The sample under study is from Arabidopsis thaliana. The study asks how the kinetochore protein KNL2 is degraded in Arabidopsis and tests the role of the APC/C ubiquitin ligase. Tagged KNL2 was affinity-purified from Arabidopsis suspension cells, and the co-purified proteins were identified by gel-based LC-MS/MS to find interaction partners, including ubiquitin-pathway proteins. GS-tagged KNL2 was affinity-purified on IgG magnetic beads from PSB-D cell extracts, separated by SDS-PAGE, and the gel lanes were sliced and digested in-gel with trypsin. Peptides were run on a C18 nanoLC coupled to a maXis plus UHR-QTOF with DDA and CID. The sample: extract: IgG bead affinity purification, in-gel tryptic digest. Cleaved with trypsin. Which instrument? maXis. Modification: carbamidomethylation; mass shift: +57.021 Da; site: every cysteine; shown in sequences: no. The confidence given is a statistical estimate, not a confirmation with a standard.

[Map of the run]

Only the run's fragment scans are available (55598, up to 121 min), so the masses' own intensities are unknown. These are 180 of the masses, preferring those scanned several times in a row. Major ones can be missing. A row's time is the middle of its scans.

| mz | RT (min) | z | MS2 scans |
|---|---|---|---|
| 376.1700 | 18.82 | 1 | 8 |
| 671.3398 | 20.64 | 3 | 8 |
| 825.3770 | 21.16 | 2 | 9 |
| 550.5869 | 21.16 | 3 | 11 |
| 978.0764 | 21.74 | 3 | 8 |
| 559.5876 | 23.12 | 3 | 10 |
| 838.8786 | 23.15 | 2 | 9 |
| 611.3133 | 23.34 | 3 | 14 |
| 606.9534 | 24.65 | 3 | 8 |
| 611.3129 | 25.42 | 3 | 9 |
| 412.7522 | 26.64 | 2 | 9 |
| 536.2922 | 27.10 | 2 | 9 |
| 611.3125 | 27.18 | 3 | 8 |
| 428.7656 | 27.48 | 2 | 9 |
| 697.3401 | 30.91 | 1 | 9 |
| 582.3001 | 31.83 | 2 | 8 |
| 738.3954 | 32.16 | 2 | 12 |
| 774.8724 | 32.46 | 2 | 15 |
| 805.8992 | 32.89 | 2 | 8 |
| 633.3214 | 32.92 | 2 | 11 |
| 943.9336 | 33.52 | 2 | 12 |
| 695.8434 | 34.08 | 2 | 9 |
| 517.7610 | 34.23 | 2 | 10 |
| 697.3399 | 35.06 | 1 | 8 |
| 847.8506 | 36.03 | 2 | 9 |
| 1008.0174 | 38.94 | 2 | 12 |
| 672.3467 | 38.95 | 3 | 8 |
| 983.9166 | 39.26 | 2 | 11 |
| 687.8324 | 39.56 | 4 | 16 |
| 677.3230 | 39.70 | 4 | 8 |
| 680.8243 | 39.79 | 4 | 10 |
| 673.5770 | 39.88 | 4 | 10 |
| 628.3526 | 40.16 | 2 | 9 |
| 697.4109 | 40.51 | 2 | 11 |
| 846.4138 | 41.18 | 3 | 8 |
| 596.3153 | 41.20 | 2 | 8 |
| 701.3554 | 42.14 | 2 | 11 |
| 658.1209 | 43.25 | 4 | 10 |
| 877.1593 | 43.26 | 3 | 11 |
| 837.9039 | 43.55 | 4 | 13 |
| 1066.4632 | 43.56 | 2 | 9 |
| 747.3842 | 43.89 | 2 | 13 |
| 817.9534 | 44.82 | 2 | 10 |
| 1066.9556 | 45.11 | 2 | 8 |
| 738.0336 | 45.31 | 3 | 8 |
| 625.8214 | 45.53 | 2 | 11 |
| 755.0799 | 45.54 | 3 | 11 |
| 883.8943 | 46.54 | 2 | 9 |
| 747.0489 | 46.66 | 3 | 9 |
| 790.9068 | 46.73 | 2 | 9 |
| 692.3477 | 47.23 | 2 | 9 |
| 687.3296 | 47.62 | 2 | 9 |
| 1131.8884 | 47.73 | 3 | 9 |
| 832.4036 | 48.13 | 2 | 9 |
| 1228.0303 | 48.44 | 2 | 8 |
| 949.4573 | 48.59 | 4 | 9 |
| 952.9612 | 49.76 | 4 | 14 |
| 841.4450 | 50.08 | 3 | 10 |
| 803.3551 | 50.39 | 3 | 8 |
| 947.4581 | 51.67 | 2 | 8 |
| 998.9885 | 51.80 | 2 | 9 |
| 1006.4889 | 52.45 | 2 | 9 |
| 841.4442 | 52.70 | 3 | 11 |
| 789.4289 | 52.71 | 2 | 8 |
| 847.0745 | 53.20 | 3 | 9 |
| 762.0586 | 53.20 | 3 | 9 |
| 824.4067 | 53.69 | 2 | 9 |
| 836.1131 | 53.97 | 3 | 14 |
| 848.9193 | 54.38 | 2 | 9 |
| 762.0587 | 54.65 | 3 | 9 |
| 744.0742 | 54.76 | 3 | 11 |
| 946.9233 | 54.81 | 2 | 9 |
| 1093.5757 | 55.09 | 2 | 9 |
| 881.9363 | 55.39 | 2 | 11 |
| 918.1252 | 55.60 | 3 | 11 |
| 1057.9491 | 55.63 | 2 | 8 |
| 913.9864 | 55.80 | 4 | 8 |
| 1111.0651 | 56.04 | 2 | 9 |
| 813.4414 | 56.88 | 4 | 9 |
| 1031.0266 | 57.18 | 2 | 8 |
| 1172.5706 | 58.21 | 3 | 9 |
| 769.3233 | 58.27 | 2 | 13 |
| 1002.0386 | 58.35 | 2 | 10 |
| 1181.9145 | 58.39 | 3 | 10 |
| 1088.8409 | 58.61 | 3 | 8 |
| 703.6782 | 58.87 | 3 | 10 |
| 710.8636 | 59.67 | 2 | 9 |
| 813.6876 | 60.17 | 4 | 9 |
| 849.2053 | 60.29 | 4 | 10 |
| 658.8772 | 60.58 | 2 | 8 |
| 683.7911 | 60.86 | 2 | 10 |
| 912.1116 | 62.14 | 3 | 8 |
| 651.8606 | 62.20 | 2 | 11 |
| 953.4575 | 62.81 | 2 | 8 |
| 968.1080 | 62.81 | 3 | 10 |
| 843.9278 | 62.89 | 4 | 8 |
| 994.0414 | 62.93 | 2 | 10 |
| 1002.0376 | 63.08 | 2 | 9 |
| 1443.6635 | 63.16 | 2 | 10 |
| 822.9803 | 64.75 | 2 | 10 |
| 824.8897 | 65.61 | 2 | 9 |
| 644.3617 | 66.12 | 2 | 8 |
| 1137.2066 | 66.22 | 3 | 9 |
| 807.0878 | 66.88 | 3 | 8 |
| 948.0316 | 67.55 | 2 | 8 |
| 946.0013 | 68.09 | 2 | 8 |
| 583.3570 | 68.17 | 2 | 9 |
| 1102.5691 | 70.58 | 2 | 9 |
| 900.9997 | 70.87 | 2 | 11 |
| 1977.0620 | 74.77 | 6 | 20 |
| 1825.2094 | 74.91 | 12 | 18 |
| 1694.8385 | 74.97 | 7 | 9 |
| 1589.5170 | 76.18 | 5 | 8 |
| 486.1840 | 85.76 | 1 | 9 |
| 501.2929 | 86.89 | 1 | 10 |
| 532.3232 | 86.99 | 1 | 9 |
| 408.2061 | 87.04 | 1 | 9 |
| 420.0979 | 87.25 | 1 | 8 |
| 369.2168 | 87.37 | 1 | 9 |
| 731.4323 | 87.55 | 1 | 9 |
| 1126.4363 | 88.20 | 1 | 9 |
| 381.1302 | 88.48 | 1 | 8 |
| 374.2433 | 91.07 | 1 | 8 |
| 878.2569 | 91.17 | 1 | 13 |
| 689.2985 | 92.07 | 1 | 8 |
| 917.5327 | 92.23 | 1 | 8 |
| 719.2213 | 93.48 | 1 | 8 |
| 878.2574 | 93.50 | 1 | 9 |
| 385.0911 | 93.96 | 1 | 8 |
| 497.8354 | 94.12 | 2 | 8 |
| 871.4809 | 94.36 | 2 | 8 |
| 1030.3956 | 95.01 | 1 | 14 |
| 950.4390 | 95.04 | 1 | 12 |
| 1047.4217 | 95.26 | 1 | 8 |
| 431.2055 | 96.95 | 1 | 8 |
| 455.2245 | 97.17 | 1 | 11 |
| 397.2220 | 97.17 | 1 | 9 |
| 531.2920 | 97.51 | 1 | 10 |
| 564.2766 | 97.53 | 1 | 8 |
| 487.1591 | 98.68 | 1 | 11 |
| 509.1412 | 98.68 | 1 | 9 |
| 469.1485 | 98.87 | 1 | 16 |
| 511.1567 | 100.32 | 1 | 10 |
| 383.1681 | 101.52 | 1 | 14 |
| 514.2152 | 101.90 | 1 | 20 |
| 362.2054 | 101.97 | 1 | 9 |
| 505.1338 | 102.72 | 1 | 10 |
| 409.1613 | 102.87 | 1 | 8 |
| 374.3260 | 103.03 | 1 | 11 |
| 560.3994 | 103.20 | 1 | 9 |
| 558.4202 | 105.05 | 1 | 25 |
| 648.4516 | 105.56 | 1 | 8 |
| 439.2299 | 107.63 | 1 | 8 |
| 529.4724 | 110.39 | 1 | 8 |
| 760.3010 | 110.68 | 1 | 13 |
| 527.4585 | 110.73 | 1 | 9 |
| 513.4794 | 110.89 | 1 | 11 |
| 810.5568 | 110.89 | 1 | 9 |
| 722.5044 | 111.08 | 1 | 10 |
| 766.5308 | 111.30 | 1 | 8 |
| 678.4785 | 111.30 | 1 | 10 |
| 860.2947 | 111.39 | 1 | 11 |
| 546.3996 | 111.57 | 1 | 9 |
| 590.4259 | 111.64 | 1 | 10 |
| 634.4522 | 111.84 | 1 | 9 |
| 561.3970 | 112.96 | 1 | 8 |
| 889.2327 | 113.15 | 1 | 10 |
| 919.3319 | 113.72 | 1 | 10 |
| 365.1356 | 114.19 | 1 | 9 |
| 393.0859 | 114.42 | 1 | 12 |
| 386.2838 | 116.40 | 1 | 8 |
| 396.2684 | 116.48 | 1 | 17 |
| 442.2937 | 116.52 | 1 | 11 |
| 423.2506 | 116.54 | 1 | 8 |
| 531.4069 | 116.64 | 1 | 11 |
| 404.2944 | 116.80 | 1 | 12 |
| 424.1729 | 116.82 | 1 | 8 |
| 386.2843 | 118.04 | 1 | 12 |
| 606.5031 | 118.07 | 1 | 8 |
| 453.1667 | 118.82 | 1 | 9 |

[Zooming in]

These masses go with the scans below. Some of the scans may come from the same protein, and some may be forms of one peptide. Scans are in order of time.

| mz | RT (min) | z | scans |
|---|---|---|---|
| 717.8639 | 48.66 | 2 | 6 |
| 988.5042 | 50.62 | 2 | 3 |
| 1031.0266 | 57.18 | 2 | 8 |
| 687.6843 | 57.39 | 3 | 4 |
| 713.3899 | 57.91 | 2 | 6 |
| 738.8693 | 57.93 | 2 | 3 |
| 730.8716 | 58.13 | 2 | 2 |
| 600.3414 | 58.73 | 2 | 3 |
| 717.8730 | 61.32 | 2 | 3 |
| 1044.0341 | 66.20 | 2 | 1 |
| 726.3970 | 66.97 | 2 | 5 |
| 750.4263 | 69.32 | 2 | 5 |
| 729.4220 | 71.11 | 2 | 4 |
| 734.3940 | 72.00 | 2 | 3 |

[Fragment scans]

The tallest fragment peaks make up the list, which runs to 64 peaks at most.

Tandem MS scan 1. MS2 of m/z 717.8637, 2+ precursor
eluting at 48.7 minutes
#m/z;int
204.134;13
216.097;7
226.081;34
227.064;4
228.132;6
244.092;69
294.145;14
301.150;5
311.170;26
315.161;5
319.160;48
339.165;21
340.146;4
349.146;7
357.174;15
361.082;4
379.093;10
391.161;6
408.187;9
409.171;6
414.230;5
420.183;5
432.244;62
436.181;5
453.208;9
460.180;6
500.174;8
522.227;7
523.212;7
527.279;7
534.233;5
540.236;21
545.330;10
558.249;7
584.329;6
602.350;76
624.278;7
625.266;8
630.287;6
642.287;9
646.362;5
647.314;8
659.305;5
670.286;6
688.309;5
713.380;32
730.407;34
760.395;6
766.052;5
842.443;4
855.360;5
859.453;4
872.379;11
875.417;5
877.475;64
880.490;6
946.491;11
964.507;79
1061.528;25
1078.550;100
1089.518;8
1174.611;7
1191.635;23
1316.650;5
ID: ENINSFQGLLDGK
ID confidence: high, 99%
Other candidates: -
Ions assigned: y10 = 1078.550, y9 = 964.507, y6 = 602.350, b2 = 244.092, y8 = 877.475, y4 = 432.244, y3 = 319.160, b2-H2O = 226.081, y7 = 730.407, y7-NH3 = 713.380, y10-NH3 = 1061.528, y11 = 1191.635, b3-H2O = 339.165, b5-H2O = 540.236, b3 = 357.174, y2 = 204.134, y9-H2O = 946.491, b8-H2O = 872.379, y5 = 545.330, b4-H2O = 453.208, a2 = 216.097, y11-NH3 = 1174.611, b5 = 558.249, internal NI = 228.132, y3-H2O = 301.150, internal SFQG = 420.183, y4-H2O = 414.230, b2-NH3 = 227.064, b3-NH3 = 340.146

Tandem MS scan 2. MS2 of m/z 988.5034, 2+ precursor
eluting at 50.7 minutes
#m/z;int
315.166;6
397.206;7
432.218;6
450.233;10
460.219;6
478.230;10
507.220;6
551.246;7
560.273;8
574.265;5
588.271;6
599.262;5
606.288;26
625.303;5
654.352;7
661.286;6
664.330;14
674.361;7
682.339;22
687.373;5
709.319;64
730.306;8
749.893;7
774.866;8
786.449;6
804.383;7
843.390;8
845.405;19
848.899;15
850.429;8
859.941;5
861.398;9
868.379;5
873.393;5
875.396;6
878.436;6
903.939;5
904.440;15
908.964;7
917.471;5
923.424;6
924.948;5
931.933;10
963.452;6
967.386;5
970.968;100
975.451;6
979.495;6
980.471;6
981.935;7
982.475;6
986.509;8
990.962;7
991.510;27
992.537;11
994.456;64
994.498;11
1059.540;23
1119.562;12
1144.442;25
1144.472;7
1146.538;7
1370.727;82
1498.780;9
ID: SAVGYQPTLASDLGALQER
ID confidence: fairly high, 90%
Other candidates: -
Ions assigned: y13 = 1370.727, b6 = 606.288, y10 = 1059.540, a5 = 450.233, b5 = 478.230, y14 = 1498.780, y14++ = 749.893, b8 = 804.383, y3 = 432.218, b6-H2O = 588.271, prec-H2O++ = 979.495, b5-H2O = 460.219, b4 = 315.166, y7 = 786.449, y16++ = 859.941, b9 = 917.471

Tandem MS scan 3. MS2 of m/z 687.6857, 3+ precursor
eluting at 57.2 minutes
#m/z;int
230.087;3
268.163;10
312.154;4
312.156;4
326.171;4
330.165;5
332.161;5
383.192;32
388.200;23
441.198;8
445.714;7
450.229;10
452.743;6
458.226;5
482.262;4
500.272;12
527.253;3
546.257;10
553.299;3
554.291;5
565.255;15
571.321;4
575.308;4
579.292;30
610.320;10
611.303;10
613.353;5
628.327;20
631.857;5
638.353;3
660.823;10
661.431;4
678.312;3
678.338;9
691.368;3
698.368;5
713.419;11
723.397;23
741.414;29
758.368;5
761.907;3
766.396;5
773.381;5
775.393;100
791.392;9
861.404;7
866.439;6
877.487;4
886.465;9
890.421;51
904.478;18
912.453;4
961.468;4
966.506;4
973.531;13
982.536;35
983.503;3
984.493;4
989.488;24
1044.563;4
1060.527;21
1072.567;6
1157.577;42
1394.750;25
ID: QISELGIYPAVDPLDSTSR
ID confidence: high, 99%
Other candidates: -
Ions assigned: y7 = 775.393, y8 = 890.421, y11 = 1157.577, internal PAVD = 383.192, y11++ = 579.292, b7 = 741.414, y9 = 989.488, y7++ = 388.200, b7-H2O = 723.397, y10 = 1060.527, b6 = 628.327, b8 = 904.478, y5 = 565.255, a7 = 713.419, y4 = 450.229, b6-H2O = 610.320, b6-NH3 = 611.303, y12++ = 660.823, internal PAV = 268.163, y6 = 678.338, b8-H2O = 886.465, b4-NH3 = 441.198, y8++ = 445.714, b10 = 1072.567, internal YPA = 332.161, internal ISE = 330.165, y7-NH3 = 758.368, b4 = 458.226, b3-NH3 = 312.156, internal DPL = 326.171, internal VDP = 312.154, b5-H2O = 553.299

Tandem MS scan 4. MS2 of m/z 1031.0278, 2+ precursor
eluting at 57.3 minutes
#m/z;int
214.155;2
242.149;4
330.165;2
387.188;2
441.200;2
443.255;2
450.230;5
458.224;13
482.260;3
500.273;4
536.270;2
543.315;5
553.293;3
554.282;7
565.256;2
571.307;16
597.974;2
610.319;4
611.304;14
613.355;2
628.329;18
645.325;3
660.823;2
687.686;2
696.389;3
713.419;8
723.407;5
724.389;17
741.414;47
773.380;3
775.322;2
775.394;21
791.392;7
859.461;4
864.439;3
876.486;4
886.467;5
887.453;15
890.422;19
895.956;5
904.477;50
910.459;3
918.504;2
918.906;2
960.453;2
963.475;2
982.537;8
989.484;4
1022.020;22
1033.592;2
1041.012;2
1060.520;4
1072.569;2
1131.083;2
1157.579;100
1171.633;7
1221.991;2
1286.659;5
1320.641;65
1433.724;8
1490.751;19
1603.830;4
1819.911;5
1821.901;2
The same neutral mass as scan 3, at another charge and at about the same time. The peaks in common include scan 3's y4, y5, y7, y8, y9, y10, y11 and y12++.
ID: QISELGIYPAVDPLDSTSR
ID confidence: high, 99%
Other candidates: -
Ions assigned: y11 = 1157.579, y12 = 1320.641, b8 = 904.477, b7 = 741.414, prec-H2O++ = 1022.020, y7 = 775.394, y8 = 890.422, y14 = 1490.751, b6 = 628.329, b7-NH3 = 724.389, b5 = 571.307, b8-NH3 = 887.453, b6-NH3 = 611.304, b4 = 458.224, a7 = 713.419, y13 = 1433.724, b11 = 1171.633, b5-NH3 = 554.282, y4 = 450.230, b8-H2O = 886.467, b7-H2O = 723.407, a5 = 543.315, b12 = 1286.659, y17 = 1819.911, a8 = 876.486, y15 = 1603.830, y10 = 1060.520, b2 = 242.149, y9 = 989.484, b6-H2O = 610.319, y17++ = 910.459, b5-H2O = 553.293, y12++ = 660.823, b4-NH3 = 441.200, a2 = 214.155, internal ISE = 330.165, y5 = 565.256, internal SELG = 387.188, b10 = 1072.569

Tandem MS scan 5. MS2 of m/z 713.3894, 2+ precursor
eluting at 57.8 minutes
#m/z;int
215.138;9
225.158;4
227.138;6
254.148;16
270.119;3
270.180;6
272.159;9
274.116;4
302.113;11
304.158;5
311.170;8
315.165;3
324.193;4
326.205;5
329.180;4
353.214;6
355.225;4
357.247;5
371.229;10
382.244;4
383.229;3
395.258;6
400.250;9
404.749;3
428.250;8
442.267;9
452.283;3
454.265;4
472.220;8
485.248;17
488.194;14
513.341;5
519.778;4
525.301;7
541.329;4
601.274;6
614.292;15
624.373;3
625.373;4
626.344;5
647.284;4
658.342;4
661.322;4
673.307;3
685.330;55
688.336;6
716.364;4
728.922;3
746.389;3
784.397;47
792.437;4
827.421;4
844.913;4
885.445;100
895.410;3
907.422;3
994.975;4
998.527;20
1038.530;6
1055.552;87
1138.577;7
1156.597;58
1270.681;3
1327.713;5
ID: VGLTGLTVAEYFR
ID confidence: high, 99%
Other candidates: -
Ions assigned: y7 = 885.445, y9 = 1055.552, y10 = 1156.597, y5 = 685.330, y6 = 784.397, y8 = 998.527, y3 = 485.248, internal GLT-H2O = 254.148, y4 = 614.292, b4 = 371.229, internal GLT = 272.159, internal LT = 215.138, b5 = 428.250, y10-H2O = 1138.577, b3 = 270.180, b4-H2O = 353.214, y9-NH3 = 1038.530, y11-H2O++ = 626.344, a6 = 513.341, b6 = 541.329, internal GLTG = 329.180, b7-H2O = 624.373

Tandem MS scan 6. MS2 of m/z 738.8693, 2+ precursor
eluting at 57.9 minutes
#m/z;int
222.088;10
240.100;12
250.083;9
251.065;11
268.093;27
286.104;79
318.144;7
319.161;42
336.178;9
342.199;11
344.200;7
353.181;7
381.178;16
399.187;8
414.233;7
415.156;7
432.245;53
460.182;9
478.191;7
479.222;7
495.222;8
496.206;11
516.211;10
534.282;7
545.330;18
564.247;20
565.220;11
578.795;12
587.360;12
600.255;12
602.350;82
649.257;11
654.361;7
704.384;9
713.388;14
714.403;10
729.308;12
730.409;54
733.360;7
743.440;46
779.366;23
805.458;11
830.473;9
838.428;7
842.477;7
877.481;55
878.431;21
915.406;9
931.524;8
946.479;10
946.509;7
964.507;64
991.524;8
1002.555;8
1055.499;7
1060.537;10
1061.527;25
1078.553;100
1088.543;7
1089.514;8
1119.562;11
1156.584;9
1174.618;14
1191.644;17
Relative to scan 1, this peptide measures about 42.01 Da heavier. The peaks in common include that scan's y4, y5, y6, y7, y8, y9, y10 and y11. Moved by the same mass: that scan's b2 to 286.104, b3 to 399.187.
ID: [+42.0106]-ENINSFQGLLDGK
ID confidence: medium, 80%
Other candidates: -
Ions assigned: y10 = 1078.553, y6 = 602.350, b2 = 286.104, y9 = 964.507, y8 = 877.481, y7 = 730.409, y4 = 432.245, y3 = 319.161, b2-H2O = 268.093, y10-NH3 = 1061.527, y5 = 545.330, y11 = 1191.644, b3-H2O = 381.178, y7-NH3 = 713.388, y11-NH3 = 1174.618, b4-NH3 = 496.206, y10-H2O = 1060.537, b3 = 399.187, b4-H2O = 495.222, y9-H2O = 946.509, y4-H2O = 414.233

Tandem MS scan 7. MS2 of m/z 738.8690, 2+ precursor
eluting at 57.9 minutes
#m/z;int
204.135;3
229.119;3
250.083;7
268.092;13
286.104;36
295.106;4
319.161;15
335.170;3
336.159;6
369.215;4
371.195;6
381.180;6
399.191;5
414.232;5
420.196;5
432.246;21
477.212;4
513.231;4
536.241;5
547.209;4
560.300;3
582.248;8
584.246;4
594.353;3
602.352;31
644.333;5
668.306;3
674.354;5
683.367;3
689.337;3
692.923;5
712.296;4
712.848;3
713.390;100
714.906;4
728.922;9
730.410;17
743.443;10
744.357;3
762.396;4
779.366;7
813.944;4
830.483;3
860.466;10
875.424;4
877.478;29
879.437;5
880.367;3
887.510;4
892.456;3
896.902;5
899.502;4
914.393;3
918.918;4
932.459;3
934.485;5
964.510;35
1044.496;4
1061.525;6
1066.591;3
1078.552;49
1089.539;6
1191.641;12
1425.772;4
Compared with scan 1, the neutral mass is about 42.01 Da heavier. Recurring here: scan 1's y3, y4, y6, y7, y8, y9, y10 and y11. Shifted by that mass: scan 1's b2 to 286.104, b3 to 399.191.
ID: [+42.0106]-ENINSFQGLLDGK
ID confidence: fairly high, 85%
Other candidates: -
Ions assigned: y7-NH3 = 713.390, y10 = 1078.552, b2 = 286.104, y9 = 964.510, y6 = 602.352, y8 = 877.478, y4 = 432.246, y7 = 730.410, y3 = 319.161, b2-H2O = 268.092, y11 = 1191.641, b5-H2O = 582.248, a3 = 371.195, y10-NH3 = 1061.525, b3-H2O = 381.180, b3 = 399.191, y4-H2O = 414.232, y12-H2O++ = 644.333, b4 = 513.231, internal NSFQ = 477.212, b8-H2O = 914.393, y2 = 204.135, internal LD = 229.119

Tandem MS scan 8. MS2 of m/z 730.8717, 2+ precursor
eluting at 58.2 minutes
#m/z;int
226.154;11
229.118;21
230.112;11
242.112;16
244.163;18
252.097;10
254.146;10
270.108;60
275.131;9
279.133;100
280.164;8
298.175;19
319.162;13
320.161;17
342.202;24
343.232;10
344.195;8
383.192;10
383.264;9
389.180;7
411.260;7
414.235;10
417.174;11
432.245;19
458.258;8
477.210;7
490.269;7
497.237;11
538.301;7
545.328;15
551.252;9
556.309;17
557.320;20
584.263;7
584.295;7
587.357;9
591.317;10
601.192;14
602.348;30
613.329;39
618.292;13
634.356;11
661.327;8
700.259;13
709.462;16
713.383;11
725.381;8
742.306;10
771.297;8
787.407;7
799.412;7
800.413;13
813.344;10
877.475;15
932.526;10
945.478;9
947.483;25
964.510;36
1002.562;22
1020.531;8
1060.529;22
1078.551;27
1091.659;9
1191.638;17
Against scan 1, the neutral mass is about 26.02 Da heavier. Recurring here: that scan's y3, y4, y5, y6, y8, y9, y10 and y11. Shifted by that mass: scan 1's b2 to 270.108, b3 to 383.192, b5 to 584.263.
ID: [+26.0157]-ENINSFQGLLDGK
ID confidence: fairly high, 90%
Other candidates: -
Ions assigned: b2 = 270.108, y9 = 964.510, y6 = 602.348, y10 = 1078.551, y9-NH3 = 947.483, internal LLD = 342.202, y10-H2O = 1060.529, y4 = 432.245, y11 = 1191.638, a2 = 242.112, y8 = 877.475, y5 = 545.328, y3 = 319.162, b4 = 497.237, y7-NH3 = 713.383, b2-H2O = 252.097, y4-H2O = 414.235, b3 = 383.192, internal NSFQ = 477.210, b5 = 584.263

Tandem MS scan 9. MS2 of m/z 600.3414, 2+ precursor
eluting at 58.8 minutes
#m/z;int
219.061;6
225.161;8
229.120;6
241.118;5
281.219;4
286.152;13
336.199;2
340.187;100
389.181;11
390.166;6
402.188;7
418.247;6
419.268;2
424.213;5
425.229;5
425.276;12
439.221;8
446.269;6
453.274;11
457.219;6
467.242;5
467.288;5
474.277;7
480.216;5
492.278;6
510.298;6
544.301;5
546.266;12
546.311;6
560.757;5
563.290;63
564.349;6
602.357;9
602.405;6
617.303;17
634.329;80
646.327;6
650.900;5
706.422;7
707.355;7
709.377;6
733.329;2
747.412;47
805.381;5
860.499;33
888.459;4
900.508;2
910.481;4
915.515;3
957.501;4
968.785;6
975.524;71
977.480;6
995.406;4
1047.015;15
ID: [+26.0157]-VVDLLAPYQR
ID confidence: fairly high, 85%
Other candidates: -
Ions assigned: b3 = 340.187, y5 = 634.329, y8 = 975.524, y4 = 563.290, y6 = 747.412, y7 = 860.499, y5-NH3 = 617.303, y2-NH3 = 286.152, y4-NH3 = 546.266, a4 = 425.276, internal PYQ = 389.181, b4 = 453.274, b2 = 225.161, internal DL = 229.120, y8-H2O = 957.501

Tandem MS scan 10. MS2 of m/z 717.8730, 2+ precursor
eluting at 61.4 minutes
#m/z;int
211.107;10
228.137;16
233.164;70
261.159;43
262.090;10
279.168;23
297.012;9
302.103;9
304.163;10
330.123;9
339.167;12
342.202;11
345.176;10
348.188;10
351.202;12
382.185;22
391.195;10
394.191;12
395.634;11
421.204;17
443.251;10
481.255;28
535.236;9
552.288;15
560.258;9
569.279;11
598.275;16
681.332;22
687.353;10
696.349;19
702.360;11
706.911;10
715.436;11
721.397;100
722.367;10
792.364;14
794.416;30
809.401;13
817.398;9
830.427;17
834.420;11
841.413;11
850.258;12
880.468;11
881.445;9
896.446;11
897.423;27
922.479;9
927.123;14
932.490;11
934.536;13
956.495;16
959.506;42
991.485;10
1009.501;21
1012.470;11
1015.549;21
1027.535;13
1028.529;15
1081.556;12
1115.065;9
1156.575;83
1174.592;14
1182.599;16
ID: FLSQPFHVAEIF
ID confidence: high, 99%
Other candidates: -
Ions assigned: b10 = 1156.575, a2 = 233.164, b2 = 261.159, y8 = 959.506, internal PFHV = 481.255, y2 = 279.168, internal PFHVAE = 681.332, internal PFH = 382.185, b8 = 956.495, internal PFHVA = 552.288, y10 = 1174.592, b9 = 1027.535, b6-H2O = 702.360, b3 = 348.188

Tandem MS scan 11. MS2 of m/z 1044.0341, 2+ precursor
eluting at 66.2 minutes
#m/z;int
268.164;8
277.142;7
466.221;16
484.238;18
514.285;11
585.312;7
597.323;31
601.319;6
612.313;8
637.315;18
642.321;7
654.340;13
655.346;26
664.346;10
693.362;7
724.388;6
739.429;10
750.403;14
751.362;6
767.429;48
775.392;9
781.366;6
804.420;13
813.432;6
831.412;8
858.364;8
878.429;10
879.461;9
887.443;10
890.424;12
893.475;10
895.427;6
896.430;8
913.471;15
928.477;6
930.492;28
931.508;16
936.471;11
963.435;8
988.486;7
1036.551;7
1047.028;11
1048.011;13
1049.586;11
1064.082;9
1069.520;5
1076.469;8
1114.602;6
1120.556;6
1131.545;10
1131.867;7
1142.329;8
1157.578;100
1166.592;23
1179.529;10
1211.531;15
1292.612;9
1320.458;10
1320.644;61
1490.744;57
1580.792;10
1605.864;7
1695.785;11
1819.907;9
ID: [+26.0157]-QISELGIYPAVDPLDSTSR
ID confidence: low, 40%
Other candidates: -
Ions assigned: y11 = 1157.578, y12 = 1320.644, y14 = 1490.744, b7 = 767.429, b5 = 597.323, b8 = 930.492, b4 = 484.238, b6-NH3 = 637.315, b8-NH3 = 913.471, b7-NH3 = 750.403, b6 = 654.340, y8 = 890.424, a7 = 739.429, y17 = 1819.907, y7 = 775.392, b2 = 268.164

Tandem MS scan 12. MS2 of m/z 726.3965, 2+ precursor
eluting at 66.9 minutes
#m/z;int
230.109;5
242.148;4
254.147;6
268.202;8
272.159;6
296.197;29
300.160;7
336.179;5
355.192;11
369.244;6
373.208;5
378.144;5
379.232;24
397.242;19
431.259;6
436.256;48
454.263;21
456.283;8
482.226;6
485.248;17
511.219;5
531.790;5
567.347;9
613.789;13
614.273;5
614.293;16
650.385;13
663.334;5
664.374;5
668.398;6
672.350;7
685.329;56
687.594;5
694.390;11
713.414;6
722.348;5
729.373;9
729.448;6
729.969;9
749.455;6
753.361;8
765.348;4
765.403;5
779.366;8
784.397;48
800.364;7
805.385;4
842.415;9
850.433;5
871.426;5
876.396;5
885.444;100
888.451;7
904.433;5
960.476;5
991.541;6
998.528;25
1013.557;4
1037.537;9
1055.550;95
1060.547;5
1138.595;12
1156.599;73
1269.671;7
Relative to scan 5, the neutral mass is about 26.01 Da heavier. The peaks in common include that scan's y3, y4, y5, y6, y7, y8, y9 and y10. Moved by the same mass: that scan's b3 to 296.197, b4 to 397.242, b5 to 454.263, b6 to 567.347.
ID: [+26.0157]-VGLTGLTVAEYFR
ID confidence: fairly high, 90%
Other candidates: -
Ions assigned: y7 = 885.444, y9 = 1055.550, y10 = 1156.599, y5 = 685.329, b5-H2O = 436.256, y6 = 784.397, b3 = 296.197, y8 = 998.528, b4-H2O = 379.232, b5 = 454.263, b4 = 397.242, y3 = 485.248, y4 = 614.293, b7-H2O = 650.385, y10-H2O = 1138.595, b6 = 567.347, y9-H2O = 1037.537, a3 = 268.202, y11 = 1269.671, internal GLT-H2O = 254.147, b8-H2O = 749.455, b7 = 668.398, internal GLT = 272.159, internal AEYF = 511.219, internal TGLT = 373.208

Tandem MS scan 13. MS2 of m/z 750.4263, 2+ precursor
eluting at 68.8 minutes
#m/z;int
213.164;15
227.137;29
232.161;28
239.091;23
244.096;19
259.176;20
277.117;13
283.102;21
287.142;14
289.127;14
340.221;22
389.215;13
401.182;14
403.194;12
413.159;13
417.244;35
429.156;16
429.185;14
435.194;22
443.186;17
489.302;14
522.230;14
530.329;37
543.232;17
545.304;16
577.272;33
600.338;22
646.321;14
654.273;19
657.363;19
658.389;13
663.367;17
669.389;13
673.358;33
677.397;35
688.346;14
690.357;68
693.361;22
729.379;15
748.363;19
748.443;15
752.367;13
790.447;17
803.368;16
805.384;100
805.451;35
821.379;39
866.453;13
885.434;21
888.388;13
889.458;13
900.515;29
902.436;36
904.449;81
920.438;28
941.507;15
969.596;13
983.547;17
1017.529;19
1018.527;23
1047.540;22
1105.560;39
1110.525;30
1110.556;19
ID: [+26.0157]-TVLIM[+15.9949]ELINNVAK
ID confidence: low, 40%
Other candidates: -
Ions assigned: y8 = 900.515, b2 = 227.137, b3 = 340.221, b5 = 600.338, y9 = 1047.540, y9-CH4SO = 983.547, y5 = 545.304, b6 = 729.379, y6 = 658.389

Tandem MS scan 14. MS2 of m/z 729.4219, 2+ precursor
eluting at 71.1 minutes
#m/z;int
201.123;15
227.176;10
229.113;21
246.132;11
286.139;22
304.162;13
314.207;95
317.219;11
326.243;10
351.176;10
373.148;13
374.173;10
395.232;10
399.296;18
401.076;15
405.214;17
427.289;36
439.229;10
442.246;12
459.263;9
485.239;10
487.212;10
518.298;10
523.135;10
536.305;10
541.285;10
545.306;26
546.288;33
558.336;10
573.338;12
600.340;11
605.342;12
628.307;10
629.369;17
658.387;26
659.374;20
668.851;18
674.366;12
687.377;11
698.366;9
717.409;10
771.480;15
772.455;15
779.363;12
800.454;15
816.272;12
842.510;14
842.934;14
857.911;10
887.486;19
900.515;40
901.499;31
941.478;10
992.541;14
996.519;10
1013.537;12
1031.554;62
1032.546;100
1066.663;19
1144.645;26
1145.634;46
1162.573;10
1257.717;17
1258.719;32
ID: TVLIMELINNVAK
ID confidence: high, 99%
Other candidates: -
Ions assigned: b3 = 314.207, y9 = 1031.554, y8 = 900.515, b4 = 427.289, y10 = 1144.645, y5 = 545.306, y6 = 658.387, a4 = 399.296, y11 = 1257.717, y11++ = 629.369, y7 = 771.480, b7 = 800.454, b2 = 201.123, y9-H2O = 1013.537, y8-NH3++ = 442.246, y3 = 317.219, b6 = 687.377, b5 = 558.336, internal VLI = 326.243, internal IME = 374.173

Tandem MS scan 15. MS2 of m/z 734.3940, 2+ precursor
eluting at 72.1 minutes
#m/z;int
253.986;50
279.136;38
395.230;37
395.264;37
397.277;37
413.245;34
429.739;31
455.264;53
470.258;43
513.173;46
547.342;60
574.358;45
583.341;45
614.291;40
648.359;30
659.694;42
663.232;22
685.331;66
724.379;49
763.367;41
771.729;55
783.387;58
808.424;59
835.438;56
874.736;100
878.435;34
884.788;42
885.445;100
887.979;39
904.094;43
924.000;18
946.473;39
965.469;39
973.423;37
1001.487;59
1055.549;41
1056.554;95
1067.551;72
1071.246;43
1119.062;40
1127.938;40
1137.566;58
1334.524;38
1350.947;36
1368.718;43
ID: [+42.0106]-VGLTGLTVAEYFR
ID confidence: very low, 35%
Other candidates: -
Ions assigned: y7 = 885.445, y5 = 685.331, b6 = 583.341, b5 = 470.258, y9 = 1055.549, y4 = 614.291, b4-H2O = 395.230, b4 = 413.245

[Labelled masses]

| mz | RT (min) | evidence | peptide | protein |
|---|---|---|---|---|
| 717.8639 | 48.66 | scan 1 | ENINSFQGLLDGK | At5g08670 (or a close relative) |
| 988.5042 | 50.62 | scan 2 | SAVGYQPTLASDLGALQER | At5g08670 (or a close relative) |
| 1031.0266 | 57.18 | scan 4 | QISELGIYPAVDPLDSTSR | At5g08670 (or a close relative) |
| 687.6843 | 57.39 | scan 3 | QISELGIYPAVDPLDSTSR | At5g08670 (or a close relative) |
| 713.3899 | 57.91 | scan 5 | VGLTGLTVAEYFR | At5g08670 (or a close relative) |
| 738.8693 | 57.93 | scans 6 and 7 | [+42.0106]-ENINSFQGLLDGK | At5g08670 (or a close relative) |
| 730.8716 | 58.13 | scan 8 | [+26.0157]-ENINSFQGLLDGK | At5g08670 (or a close relative) |
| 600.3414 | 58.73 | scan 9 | [+26.0157]-VVDLLAPYQR | At5g08670 (or a close relative) |
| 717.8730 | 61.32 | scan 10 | FLSQPFHVAEIF | At5g08670 (or a close relative) |
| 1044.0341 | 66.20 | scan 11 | [+26.0157]-QISELGIYPAVDPLDSTSR (only a guess) | At5g08670 (or a close relative), if the peptide is right |
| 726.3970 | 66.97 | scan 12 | [+26.0157]-VGLTGLTVAEYFR | At5g08670 (or a close relative) |
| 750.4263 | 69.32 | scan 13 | [+26.0157]-TVLIM[+15.9949]ELINNVAK (only a guess) | At5g08670 (or a close relative), if the peptide is right |
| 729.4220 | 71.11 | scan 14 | TVLIMELINNVAK | At5g08670 (or a close relative) |
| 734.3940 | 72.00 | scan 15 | [+42.0106]-VGLTGLTVAEYFR (only a guess) | At5g08670 (or a close relative), if the peptide is right |

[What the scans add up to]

- Scans 1, 2, 3, 4, 5, 7, 8, 9, 10, 12 and 14: 7 peptides of ATP synthase subunit beta-1, mitochondrial (At5g08670, P83483). These scans cover residues 214-223, 238-250, 309-321, 354-372, 415-433, 490-501 and 513-525 of its 556 residues. Each could also come from a close relative. Scans 6, 11, 13 and 15 may belong here too.